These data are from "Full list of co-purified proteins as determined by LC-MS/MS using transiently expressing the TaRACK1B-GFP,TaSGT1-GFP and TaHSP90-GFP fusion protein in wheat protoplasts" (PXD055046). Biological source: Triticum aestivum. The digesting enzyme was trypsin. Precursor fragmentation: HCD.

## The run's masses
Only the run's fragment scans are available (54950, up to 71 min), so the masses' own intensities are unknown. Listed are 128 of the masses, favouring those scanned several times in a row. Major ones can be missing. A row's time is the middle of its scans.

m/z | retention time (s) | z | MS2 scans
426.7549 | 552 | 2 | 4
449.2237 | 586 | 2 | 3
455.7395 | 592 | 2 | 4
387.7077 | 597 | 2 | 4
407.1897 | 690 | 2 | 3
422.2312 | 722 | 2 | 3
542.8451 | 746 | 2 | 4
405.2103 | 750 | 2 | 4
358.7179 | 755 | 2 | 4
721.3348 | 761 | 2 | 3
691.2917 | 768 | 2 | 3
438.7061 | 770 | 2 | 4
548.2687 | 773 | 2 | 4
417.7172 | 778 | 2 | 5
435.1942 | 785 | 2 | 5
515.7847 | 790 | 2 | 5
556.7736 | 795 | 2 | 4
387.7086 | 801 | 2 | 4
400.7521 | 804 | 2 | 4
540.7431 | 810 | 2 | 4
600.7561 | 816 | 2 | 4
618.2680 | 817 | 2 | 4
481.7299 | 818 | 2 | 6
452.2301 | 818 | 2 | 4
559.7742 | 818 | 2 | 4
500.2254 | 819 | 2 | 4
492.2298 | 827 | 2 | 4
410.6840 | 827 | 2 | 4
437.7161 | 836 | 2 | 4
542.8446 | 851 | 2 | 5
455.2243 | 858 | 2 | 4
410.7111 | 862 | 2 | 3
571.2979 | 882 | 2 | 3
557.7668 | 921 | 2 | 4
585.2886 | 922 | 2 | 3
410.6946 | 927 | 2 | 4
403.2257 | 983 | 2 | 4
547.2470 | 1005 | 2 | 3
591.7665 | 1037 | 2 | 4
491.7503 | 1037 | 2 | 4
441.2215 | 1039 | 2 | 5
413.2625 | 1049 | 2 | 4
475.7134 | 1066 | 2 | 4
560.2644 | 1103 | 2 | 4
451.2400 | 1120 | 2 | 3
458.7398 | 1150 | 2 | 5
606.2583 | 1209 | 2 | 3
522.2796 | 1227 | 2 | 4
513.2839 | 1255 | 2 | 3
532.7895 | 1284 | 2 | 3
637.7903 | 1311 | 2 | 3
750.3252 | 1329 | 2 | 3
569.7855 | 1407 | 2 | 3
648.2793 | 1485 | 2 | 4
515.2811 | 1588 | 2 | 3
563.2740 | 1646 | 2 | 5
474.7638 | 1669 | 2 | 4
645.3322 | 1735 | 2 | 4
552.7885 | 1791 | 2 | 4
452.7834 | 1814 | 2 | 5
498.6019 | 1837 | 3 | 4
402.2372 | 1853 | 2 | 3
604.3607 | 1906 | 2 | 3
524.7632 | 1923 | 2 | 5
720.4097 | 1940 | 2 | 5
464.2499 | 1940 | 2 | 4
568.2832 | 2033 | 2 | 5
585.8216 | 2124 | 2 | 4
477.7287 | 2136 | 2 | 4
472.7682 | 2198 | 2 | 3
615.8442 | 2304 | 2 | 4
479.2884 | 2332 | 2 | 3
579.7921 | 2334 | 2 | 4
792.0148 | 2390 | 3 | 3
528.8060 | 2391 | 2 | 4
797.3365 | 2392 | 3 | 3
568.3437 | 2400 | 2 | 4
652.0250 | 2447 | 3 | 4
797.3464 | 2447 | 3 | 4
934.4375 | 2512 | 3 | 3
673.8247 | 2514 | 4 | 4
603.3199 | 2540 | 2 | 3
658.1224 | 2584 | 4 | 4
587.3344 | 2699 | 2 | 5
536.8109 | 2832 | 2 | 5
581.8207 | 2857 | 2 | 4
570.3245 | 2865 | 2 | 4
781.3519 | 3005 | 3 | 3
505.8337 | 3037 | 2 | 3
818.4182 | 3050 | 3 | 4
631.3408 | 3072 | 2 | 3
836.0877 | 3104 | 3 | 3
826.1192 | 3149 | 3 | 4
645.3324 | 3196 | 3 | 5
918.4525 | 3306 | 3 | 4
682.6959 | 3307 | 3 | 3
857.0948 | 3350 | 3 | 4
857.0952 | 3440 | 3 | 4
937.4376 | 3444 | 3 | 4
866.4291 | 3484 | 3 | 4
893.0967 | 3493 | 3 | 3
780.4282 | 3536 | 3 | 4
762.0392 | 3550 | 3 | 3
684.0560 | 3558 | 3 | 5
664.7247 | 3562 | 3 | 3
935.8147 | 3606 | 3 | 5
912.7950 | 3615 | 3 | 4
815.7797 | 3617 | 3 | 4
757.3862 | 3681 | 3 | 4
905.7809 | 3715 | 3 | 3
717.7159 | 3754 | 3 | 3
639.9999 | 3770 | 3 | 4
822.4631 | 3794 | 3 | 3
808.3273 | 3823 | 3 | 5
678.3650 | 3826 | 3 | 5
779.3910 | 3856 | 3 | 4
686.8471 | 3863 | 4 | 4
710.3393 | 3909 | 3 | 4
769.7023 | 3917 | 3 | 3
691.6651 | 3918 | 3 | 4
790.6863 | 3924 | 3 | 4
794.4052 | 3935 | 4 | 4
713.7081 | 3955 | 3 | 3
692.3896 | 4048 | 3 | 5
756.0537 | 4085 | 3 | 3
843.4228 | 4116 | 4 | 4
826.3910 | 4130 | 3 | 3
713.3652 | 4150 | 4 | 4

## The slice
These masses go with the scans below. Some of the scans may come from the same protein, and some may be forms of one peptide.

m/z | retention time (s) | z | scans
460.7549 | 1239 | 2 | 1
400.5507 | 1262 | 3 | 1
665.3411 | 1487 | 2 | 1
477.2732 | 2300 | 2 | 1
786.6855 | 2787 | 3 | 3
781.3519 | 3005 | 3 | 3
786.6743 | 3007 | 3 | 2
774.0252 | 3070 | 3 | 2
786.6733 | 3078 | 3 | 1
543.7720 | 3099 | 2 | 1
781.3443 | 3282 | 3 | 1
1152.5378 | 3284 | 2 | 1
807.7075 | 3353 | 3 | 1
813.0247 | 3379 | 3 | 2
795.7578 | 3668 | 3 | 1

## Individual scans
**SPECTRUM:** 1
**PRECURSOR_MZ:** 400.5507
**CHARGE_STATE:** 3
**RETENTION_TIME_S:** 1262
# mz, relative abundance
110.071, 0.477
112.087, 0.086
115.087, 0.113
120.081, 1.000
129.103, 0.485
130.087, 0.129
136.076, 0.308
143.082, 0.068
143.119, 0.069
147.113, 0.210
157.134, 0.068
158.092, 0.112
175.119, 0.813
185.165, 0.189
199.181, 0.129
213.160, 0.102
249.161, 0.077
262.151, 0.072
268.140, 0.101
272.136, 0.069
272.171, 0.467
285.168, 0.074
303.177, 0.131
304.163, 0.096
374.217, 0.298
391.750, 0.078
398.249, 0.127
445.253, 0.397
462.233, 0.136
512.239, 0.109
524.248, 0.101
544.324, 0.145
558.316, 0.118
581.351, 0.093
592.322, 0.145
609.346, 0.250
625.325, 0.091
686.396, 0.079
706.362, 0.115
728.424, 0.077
ID: unidentified

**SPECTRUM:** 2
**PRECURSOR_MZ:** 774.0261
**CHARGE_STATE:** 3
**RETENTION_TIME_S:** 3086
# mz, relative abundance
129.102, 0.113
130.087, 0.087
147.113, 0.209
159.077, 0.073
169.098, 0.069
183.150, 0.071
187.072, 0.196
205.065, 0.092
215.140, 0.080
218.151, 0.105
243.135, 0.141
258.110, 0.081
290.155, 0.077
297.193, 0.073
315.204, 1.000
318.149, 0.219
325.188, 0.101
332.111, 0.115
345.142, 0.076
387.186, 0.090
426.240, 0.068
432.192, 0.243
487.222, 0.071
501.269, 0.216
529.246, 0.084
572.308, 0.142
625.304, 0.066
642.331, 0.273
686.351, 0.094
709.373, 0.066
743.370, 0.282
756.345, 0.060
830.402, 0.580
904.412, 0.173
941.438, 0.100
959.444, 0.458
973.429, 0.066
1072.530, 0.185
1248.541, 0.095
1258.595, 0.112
ID: M[+15.9949]GINPIMMSAGELESGNAGEPAK
Reliability: 0.99
Peak labels:
147.113 → y1
218.151 → y2
315.204 → y3
501.269 → y5
572.308 → y6
686.351 → y7
743.370 → y8
830.402 → y9
959.444 → y10
1072.530 → y11
1258.595 → y13
205.065 → b2
318.149 → b3
432.192 → b4
529.246 → b5
642.331 → b6
904.412 → b8
1248.541 → b12
129.102 → y1-H2O
130.087 → y1-NH3
297.193 → y3-H2O
426.240 → y4-H2O
941.438 → y10-H2O
625.304 → b6-NH3
709.373 → b7-CH4SO
756.345 → b7-NH3
973.429 → b9-H2O
290.155 → a3
159.077 → internal SA
169.098 → internal PA
187.072 → internal GE
215.140 → internal EL-CO
243.135 → internal EL
258.110 → internal AGE
325.188 → internal INP
345.142 → internal SAGE
387.186 → internal LESG

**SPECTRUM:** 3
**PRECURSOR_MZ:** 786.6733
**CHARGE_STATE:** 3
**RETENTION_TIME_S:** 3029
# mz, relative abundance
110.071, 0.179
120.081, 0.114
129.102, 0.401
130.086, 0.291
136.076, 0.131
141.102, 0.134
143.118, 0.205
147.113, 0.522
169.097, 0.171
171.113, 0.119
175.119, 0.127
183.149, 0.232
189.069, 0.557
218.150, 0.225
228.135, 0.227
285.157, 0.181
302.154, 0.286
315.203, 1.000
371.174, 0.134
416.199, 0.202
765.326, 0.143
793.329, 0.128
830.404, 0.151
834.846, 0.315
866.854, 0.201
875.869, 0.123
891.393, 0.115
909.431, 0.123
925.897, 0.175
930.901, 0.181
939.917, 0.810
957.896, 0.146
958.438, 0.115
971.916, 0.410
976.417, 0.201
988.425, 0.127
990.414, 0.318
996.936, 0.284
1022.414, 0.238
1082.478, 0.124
ID: MGINPIM[+15.9949]MSAGELESGNAGEPAK with a calcium ion in place of two protons (+37.947 Da); the site is not settled
Reliability: 0.25
Other contenders: MGINPIMM[+15.9949]SAGELESGNAGEPAK and a calcium ion in place of two protons (+37.947 Da), position not fixed by the fragments (0.15); another sequence or form (0.60)
Peak labels for the first candidate:
147.113 → y1
218.150 → y2
315.203 → y3
830.404 → y9
793.329 → y16^2
866.854 → y17^2
971.916 → y19^2
189.069 → b2
302.154 → b3
416.199 → b4
129.102 → y1-H2O
130.086 → y1-NH3
834.846 → y17-CH4SO^2
939.917 → y19-CH4SO^2
141.102 → internal PA-CO
143.118 → internal GI-CO
169.097 → internal PA
171.113 → internal GI
228.135 → internal IN
285.157 → internal GIN

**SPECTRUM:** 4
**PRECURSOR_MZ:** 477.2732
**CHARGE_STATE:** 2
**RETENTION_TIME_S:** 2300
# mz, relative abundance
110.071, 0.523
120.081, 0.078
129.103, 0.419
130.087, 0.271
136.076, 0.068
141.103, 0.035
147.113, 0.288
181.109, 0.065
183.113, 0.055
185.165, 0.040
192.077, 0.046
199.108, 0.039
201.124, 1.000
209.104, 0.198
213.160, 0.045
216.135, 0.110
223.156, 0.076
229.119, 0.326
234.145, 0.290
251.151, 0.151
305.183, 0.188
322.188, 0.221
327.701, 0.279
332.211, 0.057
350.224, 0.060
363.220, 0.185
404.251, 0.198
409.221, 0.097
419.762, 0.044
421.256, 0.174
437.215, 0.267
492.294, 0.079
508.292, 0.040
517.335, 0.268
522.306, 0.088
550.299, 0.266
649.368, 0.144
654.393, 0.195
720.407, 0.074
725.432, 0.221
ID: LGLHEVASK
Reliability: 0.75
Other contenders: LHVAEIGSK (0.10); another sequence or form (0.15)
Peak labels for the first candidate:
147.113 → y1
234.145 → y2
305.183 → y3
404.251 → y4
421.256 → b4
550.299 → b5
649.368 → b6
720.407 → b7
129.103 → y1-H2O
130.087 → y1-NH3
216.135 → y2-H2O
522.306 → a5
437.215 → internal GLHE
110.071 → imm(H)

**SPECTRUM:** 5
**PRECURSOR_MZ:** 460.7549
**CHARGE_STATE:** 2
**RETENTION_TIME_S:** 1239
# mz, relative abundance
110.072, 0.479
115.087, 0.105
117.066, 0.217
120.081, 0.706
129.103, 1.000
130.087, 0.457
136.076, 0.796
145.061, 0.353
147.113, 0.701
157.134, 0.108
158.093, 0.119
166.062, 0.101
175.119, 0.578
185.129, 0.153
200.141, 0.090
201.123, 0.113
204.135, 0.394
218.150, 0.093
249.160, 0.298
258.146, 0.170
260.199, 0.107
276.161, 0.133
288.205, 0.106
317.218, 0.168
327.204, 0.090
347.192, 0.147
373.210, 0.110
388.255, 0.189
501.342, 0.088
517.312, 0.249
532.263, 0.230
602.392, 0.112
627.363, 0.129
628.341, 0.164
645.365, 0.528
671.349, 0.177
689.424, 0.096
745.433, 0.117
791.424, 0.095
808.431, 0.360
ID: SGSSTIAIGK
Reliability: 0.99
Peak labels:
147.113 → y1
204.135 → y2
317.218 → y3
388.255 → y4
501.342 → y5
602.392 → y6
689.424 → y7
145.061 → b2
129.103 → y1-H2O
130.087 → y1-NH3
117.066 → a2
373.210 → internal STIA

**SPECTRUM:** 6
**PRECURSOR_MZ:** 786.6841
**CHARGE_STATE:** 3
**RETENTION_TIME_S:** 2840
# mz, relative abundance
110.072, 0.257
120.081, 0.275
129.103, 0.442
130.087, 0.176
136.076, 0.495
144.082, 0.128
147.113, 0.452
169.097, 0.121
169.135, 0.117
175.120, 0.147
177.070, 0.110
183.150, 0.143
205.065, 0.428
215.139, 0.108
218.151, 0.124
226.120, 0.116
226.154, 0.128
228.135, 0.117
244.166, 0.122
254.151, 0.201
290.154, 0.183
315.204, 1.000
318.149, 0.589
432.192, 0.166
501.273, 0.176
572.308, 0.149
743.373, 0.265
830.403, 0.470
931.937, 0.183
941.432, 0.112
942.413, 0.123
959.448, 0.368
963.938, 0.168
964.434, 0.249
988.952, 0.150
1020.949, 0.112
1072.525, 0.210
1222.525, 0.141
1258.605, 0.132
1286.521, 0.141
Relative to scan 2, this peptide measures about 37.97 Da heavier. Shared peaks include that scan's y2, y3, y5, y6, y8, y9, y10 and y11.
ID: M[+15.9949]GINPIMMSAGELESGNAGEPAK with a potassium ion in place of a proton (+37.956 Da); the site is not settled
Reliability: 0.90
Peak labels:
147.113 → y1
218.151 → y2
315.204 → y3
501.273 → y5
572.308 → y6
743.373 → y8
830.403 → y9
959.448 → y10
1072.525 → y11
1020.949 → y20^2
205.065 → b2
318.149 → b3
432.192 → b4
129.103 → y1-H2O
130.087 → y1-NH3
941.432 → y10-H2O
942.413 → y10-NH3
254.151 → b3-CH4SO
177.070 → a2
290.154 → a3
169.097 → internal PA
228.135 → internal IN

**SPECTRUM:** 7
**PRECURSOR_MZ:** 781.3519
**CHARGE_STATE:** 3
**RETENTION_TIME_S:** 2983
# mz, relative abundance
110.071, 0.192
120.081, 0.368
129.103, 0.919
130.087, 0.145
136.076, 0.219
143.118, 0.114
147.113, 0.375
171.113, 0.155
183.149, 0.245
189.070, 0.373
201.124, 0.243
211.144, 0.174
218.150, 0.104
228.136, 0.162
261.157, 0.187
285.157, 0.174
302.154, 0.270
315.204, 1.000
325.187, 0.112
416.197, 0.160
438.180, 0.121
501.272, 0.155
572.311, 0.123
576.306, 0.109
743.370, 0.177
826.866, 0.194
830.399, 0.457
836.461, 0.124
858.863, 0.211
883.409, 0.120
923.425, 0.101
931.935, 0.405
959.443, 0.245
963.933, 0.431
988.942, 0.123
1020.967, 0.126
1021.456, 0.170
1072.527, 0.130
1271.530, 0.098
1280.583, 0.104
Compared with scan 2, this peptide measures about 21.98 Da heavier. Shared peaks include that scan's y2, y3, y5, y6, y8, y9, y10 and y11. Moved by the same mass: scan 2's y13 to 1280.583.
ID: MGINPIMM[+15.9949]SAGELESGNAGEPAK with a sodium ion in place of a proton (+21.982 Da) (unlocalised)
Reliability: 0.50
Other contenders: MGINPIM[+15.9949]MSAGELESGNAGEPAK, carrying a sodium ion in place of a proton (+21.982 Da) at an undetermined site (0.35)
Peak labels for the first candidate:
147.113 → y1
218.150 → y2
315.204 → y3
501.272 → y5
572.311 → y6
743.370 → y8
830.399 → y9
959.443 → y10
1072.527 → y11
1280.583 → y13
858.863 → y17^2
963.933 → y19^2
189.070 → b2
302.154 → b3
416.197 → b4
129.103 → y1-H2O
130.087 → y1-NH3
201.124 → y2-NH3
826.866 → y17-CH4SO^2
931.935 → y19-CH4SO^2
143.118 → internal GI-CO
171.113 → internal GI
183.149 → internal PI-CO
211.144 → internal PI
228.136 → internal IN
285.157 → internal GIN
325.187 → internal INP

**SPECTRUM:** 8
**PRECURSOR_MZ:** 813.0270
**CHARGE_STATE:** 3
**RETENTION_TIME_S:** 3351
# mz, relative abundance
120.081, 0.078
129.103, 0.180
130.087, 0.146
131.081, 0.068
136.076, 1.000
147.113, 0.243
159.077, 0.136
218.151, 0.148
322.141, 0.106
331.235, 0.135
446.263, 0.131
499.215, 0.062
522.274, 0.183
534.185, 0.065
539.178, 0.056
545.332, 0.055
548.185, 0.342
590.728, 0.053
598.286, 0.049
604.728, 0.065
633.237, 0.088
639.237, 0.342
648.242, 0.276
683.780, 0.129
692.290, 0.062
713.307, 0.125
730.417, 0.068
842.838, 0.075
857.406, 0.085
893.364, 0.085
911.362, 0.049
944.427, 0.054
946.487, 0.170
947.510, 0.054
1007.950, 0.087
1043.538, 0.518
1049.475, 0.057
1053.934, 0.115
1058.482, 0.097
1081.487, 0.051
ID: TGYTGEDGFEISVPSENAVDLAK with a calcium ion in place of two protons (+37.947 Da) (unlocalised)
Reliability: 0.90
Peak labels:
147.113 → y1
218.151 → y2
331.235 → y3
446.263 → y4
545.332 → y5
730.417 → y7
946.487 → y9
1043.538 → y10
522.274 → y10^2
857.406 → y16^2
1007.950 → y19^2
1058.482 → y20^2
159.077 → b2
322.141 → b3
129.103 → y1-H2O
130.087 → y1-NH3
1049.475 → y20-H2O^2
131.081 → a2
499.215 → internal PSENA
598.286 → internal PSENAV
120.081 → imm(F)
136.076 → imm(Y)

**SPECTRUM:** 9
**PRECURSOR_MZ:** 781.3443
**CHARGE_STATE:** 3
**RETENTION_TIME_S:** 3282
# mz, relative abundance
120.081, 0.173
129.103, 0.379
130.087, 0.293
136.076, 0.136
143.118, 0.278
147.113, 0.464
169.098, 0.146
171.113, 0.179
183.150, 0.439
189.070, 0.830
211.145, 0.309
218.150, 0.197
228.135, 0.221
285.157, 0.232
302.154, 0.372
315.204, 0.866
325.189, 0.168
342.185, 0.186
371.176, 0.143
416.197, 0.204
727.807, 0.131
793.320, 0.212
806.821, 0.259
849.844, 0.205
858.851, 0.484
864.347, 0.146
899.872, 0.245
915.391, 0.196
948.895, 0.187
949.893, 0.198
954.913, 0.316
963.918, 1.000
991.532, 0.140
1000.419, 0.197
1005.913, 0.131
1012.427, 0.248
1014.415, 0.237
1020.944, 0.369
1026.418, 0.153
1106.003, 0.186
Relative to scan 6, the neutral mass is about 16.02 Da lighter. Shared peaks include scan 6's y1, y2, y3 and y20^2.
ID: MGINPIMMSAGELESGNAGEPAK, carrying a potassium ion in place of a proton (+37.956 Da) at an undetermined site
Reliability: 0.90
Peak labels:
147.113 → y1
218.150 → y2
315.204 → y3
727.807 → y15^2
858.851 → y17^2
915.391 → y18^2
963.918 → y19^2
1020.944 → y20^2
1106.003 → y22^2
189.070 → b2
302.154 → b3
416.197 → b4
129.103 → y1-H2O
130.087 → y1-NH3
849.844 → y17-H2O^2
954.913 → y19-H2O^2
1012.427 → y20-NH3^2
143.118 → internal GI-CO
169.098 → internal PA
171.113 → internal GI
183.150 → internal PI-CO
211.145 → internal PI
228.135 → internal IN
285.157 → internal GIN
325.189 → internal INP
342.185 → internal PIM

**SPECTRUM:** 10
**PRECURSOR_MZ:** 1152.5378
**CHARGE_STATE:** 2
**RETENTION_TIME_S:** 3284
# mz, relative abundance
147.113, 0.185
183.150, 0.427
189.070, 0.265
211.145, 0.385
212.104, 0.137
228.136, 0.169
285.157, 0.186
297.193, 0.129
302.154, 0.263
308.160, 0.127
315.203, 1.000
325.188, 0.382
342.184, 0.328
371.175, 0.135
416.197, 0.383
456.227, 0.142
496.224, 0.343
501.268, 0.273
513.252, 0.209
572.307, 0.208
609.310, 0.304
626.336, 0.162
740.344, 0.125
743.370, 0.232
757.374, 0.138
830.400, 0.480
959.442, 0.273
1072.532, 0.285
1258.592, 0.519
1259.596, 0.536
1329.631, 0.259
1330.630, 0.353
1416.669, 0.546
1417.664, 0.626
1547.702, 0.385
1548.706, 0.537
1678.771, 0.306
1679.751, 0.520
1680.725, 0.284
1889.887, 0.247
Against scan 2, this peptide measures about 16.00 Da lighter. The peaks in common include that scan's y3, y5, y6, y8, y9, y10, y11 and y13. Shifted by that mass: scan 2's b2 to 189.070, b3 to 302.154, b4 to 416.197, b5 to 513.252, b6 to 626.336.
ID: MGINPIMMSAGELESGNAGEPAK
Reliability: 0.99
Peak labels:
147.113 → y1
315.203 → y3
501.268 → y5
572.307 → y6
743.370 → y8
830.400 → y9
959.442 → y10
1072.532 → y11
1258.592 → y13
1329.631 → y14
1416.669 → y15
1547.702 → y16
189.070 → b2
302.154 → b3
416.197 → b4
513.252 → b5
626.336 → b6
757.374 → b7
297.193 → y3-H2O
496.224 → b5-NH3
609.310 → b6-NH3
740.344 → b7-NH3
183.150 → internal PI-CO
211.145 → internal PI
212.104 → internal NP
228.136 → internal IN
285.157 → internal GIN
325.188 → internal INP
342.184 → internal PIM
456.227 → internal NPIM
1259.596 → y13 13C
1330.630 → y14 13C
1417.664 → y15 13C
1548.706 → y16 13C

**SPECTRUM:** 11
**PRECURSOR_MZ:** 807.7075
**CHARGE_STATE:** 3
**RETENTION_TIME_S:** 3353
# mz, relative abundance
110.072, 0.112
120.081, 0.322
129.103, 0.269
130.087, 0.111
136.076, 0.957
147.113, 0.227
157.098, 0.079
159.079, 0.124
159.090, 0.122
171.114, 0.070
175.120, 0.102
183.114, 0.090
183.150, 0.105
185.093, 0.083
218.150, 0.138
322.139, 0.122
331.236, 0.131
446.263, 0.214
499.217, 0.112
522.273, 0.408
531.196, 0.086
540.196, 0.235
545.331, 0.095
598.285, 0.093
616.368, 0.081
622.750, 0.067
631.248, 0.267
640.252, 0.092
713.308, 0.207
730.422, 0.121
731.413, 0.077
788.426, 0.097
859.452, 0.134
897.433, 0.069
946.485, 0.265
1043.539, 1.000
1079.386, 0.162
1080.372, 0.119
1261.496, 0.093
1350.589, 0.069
Relative to scan 8, the neutral mass is about 15.96 Da lighter. Shared peaks include that scan's y1, y2, y3, y4, y5, y9, y10 and y10^2.
ID: TGYTGEDGFEISVPSENAVDLAK with a sodium ion in place of a proton (+21.982 Da) (unlocalised)
Reliability: 0.90
Peak labels:
147.113 → y1
218.150 → y2
331.236 → y3
446.263 → y4
545.331 → y5
616.368 → y6
859.452 → y8
946.485 → y9
1043.539 → y10
522.273 → y10^2
159.079 → b2
322.139 → b3
1079.386 → b10
129.103 → y1-H2O
130.087 → y1-NH3
1261.496 → b12-H2O
157.098 → internal PS-CO
171.114 → internal AV
185.093 → internal PS
499.217 → internal PSENA
598.285 → internal PSENAV
120.081 → imm(F)
136.076 → imm(Y)

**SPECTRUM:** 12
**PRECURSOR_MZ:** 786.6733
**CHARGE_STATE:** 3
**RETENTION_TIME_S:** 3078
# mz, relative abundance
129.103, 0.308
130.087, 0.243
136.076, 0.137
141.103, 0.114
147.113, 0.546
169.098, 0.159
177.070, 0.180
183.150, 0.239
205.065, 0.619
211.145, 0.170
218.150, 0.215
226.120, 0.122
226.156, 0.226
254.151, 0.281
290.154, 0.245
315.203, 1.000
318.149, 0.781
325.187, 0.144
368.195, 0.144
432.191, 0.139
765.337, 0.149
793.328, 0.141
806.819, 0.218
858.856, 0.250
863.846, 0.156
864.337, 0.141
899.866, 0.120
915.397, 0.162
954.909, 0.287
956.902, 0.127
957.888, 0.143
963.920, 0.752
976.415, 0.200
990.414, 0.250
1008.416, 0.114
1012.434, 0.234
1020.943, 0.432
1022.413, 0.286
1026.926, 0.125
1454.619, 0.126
ID: M[+15.9949]GINPIMMSAGELESGNAGEPAK with a calcium ion in place of two protons (+37.947 Da); the site is not settled
Reliability: 0.40
Other contenders: another sequence or form (0.60)
Peak labels:
147.113 → y1
218.150 → y2
315.203 → y3
1454.619 → y15
793.328 → y16^2
858.856 → y17^2
915.397 → y18^2
963.920 → y19^2
1020.943 → y20^2
205.065 → b2
318.149 → b3
432.191 → b4
129.103 → y1-H2O
130.087 → y1-NH3
954.909 → y19-H2O^2
1012.434 → y20-NH3^2
254.151 → b3-CH4SO
368.195 → b4-CH4SO
177.070 → a2
290.154 → a3
141.103 → internal PA-CO
169.098 → internal PA
183.150 → internal PI-CO
211.145 → internal PI
325.187 → internal INP

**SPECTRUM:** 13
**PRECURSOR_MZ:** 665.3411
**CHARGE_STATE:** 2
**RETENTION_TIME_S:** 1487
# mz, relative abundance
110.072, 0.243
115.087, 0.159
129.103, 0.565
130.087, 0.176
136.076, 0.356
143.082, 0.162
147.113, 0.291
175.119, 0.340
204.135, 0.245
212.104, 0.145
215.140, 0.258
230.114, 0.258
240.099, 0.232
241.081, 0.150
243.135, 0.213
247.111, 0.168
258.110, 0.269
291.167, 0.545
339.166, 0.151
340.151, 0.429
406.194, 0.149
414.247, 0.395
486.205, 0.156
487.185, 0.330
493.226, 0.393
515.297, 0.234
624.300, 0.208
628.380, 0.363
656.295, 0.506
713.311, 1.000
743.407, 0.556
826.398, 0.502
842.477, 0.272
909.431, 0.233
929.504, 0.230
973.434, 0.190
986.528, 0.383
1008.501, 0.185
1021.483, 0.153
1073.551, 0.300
ID: AANSGSVDLTPAAR
Reliability: 0.99
Peak labels:
175.119 → y1
414.247 → y4
515.297 → y5
628.380 → y6
743.407 → y7
842.477 → y8
929.504 → y9
986.528 → y10
1073.551 → y11
143.082 → b2
240.099 → b3-NH3
115.087 → a2
Probably co-isolated: QEVM[+15.9949]IGYSDSGK (2+), giving y1 147.113, y2 204.135, b2 258.110, y3 291.167, y4 406.194, y5 493.226, y7 713.311, y8 826.398, y9 973.434

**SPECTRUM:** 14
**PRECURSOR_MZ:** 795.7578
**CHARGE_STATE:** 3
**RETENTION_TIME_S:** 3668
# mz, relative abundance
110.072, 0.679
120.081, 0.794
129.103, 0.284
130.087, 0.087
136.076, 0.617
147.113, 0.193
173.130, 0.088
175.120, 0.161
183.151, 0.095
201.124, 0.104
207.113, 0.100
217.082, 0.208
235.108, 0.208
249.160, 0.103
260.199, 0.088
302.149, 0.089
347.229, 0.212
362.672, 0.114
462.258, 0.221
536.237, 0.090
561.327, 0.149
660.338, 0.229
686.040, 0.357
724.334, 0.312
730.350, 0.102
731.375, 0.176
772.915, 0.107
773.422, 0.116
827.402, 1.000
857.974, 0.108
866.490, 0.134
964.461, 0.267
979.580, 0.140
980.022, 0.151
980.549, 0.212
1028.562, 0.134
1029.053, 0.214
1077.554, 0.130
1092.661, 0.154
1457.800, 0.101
ID: TDLPPFGISPVALLHPGSPQGER
Reliability: 0.99
Peak labels:
175.120 → y1
730.350 → y7
827.402 → y8
964.461 → y9
1077.554 → y10
1457.800 → y14
772.915 → y15^2
857.974 → y17^2
980.022 → y19^2
1028.562 → y20^2
686.040 → y20^3
217.082 → b2
173.130 → internal IS-CO
201.124 → internal IS
302.149 → internal PFG
110.072 → imm(H)
120.081 → imm(F)
773.422 → y15^2 13C

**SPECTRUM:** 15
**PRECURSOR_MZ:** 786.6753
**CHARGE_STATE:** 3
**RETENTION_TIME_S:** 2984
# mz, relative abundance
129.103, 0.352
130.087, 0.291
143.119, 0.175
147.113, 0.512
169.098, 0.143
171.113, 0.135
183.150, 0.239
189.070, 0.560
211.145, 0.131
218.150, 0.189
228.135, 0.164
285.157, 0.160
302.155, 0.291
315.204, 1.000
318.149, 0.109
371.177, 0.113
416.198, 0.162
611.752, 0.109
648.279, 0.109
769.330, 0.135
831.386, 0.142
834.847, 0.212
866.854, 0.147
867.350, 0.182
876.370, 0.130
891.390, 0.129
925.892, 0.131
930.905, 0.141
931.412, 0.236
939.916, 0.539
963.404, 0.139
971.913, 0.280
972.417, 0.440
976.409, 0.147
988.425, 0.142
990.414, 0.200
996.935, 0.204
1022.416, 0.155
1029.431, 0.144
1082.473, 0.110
ID: MGINPIMM[+15.9949]SAGELESGNAGEPAK, carrying a potassium ion in place of a proton (+37.956 Da) at an undetermined site
Reliability: 0.20
Other contenders: MGINPIM[+15.9949]MSAGELESGNAGEPAK with a potassium ion in place of a proton (+37.956 Da) (unlocalised) (0.15); another sequence or form (0.65)
Peak labels for the first candidate:
147.113 → y1
218.150 → y2
315.204 → y3
866.854 → y17^2
971.913 → y19^2
189.070 → b2
302.155 → b3
416.198 → b4
129.103 → y1-H2O
130.087 → y1-NH3
611.752 → y12-NH3^2
834.847 → y17-CH4SO^2
939.916 → y19-CH4SO^2
963.404 → y19-NH3^2
143.119 → internal GI-CO
169.098 → internal PA
171.113 → internal GI
183.150 → internal PI-CO
211.145 → internal PI
228.135 → internal IN
285.157 → internal GIN
867.350 → y17^2 13C
972.417 → y19^2 13C

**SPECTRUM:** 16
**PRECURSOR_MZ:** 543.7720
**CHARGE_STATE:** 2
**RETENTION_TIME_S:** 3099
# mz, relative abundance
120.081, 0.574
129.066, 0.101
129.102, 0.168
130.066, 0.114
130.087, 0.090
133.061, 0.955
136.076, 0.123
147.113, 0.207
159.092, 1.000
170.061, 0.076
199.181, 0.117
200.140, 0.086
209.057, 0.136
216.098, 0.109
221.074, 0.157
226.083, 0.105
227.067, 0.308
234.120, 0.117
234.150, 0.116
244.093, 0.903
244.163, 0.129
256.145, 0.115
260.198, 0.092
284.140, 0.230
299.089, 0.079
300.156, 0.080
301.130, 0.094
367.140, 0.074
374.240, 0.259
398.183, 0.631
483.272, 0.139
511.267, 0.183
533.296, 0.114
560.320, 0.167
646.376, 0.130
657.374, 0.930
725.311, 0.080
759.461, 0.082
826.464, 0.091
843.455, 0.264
ID: DQWPWNIK
Reliability: 0.99
Peak labels:
147.113 → y1
260.198 → y2
374.240 → y3
560.320 → y4
657.374 → y5
843.455 → y6
244.093 → b2
129.102 → y1-H2O
130.087 → y1-NH3
226.083 → b2-H2O
227.067 → b2-NH3
216.098 → a2
256.145 → internal WP-CO
284.140 → internal WP
301.130 → internal WN
398.183 → internal PWN
511.267 → internal PWNI
159.092 → imm(W)

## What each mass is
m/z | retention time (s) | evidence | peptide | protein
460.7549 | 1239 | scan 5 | SGSSTIAIGK | Histone H1 (P27806)
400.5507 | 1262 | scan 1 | unknown | -
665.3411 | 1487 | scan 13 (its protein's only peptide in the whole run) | AANSGSVDLTPAAR | DM2 domain-containing protein (A0A3B6AZ03) (rests on one peptide)
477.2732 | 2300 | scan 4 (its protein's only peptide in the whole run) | LGLHEVASK (uncertain) | Myb-like domain-containing protein (A0A3B6KAS1), if the peptide is right (rests on one peptide)
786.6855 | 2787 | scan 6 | M[+15.9949]GINPIMMSAGELESGNAGEPAK plus a potassium ion in place of a proton (+37.956 Da), site not determined | -
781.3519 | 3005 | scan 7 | MGINPIMM[+15.9949]SAGELESGNAGEPAK, carrying a sodium ion in place of a proton (+21.982 Da) at an undetermined site (site uncertain) | -
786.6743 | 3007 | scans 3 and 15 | MGINPIM[+15.9949]MSAGELESGNAGEPAK, carrying a calcium ion in place of two protons (+37.947 Da) at an undetermined site (only a guess) | -
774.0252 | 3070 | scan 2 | M[+15.9949]GINPIMMSAGELESGNAGEPAK | -
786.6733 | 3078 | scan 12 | M[+15.9949]GINPIMMSAGELESGNAGEPAK with a calcium ion in place of two protons (+37.947 Da) (unlocalised) (only a guess) | -
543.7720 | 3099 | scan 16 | DQWPWNIK | Transcription initiation factor TFIID subunit 15b (A0A3B6EFA6)
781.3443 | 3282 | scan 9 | MGINPIMMSAGELESGNAGEPAK, carrying a potassium ion in place of a proton (+37.956 Da) at an undetermined site | -
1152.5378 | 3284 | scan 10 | MGINPIMMSAGELESGNAGEPAK | -
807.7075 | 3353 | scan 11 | TGYTGEDGFEISVPSENAVDLAK + a sodium ion in place of a proton (+21.982 Da) (site open) | -
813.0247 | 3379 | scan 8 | TGYTGEDGFEISVPSENAVDLAK and a calcium ion in place of two protons (+37.947 Da), position not fixed by the fragments | -
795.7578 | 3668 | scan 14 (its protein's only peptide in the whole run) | TDLPPFGISPVALLHPGSPQGER | SHSP domain-containing protein (A0A3B6MRZ8) (rests on one peptide)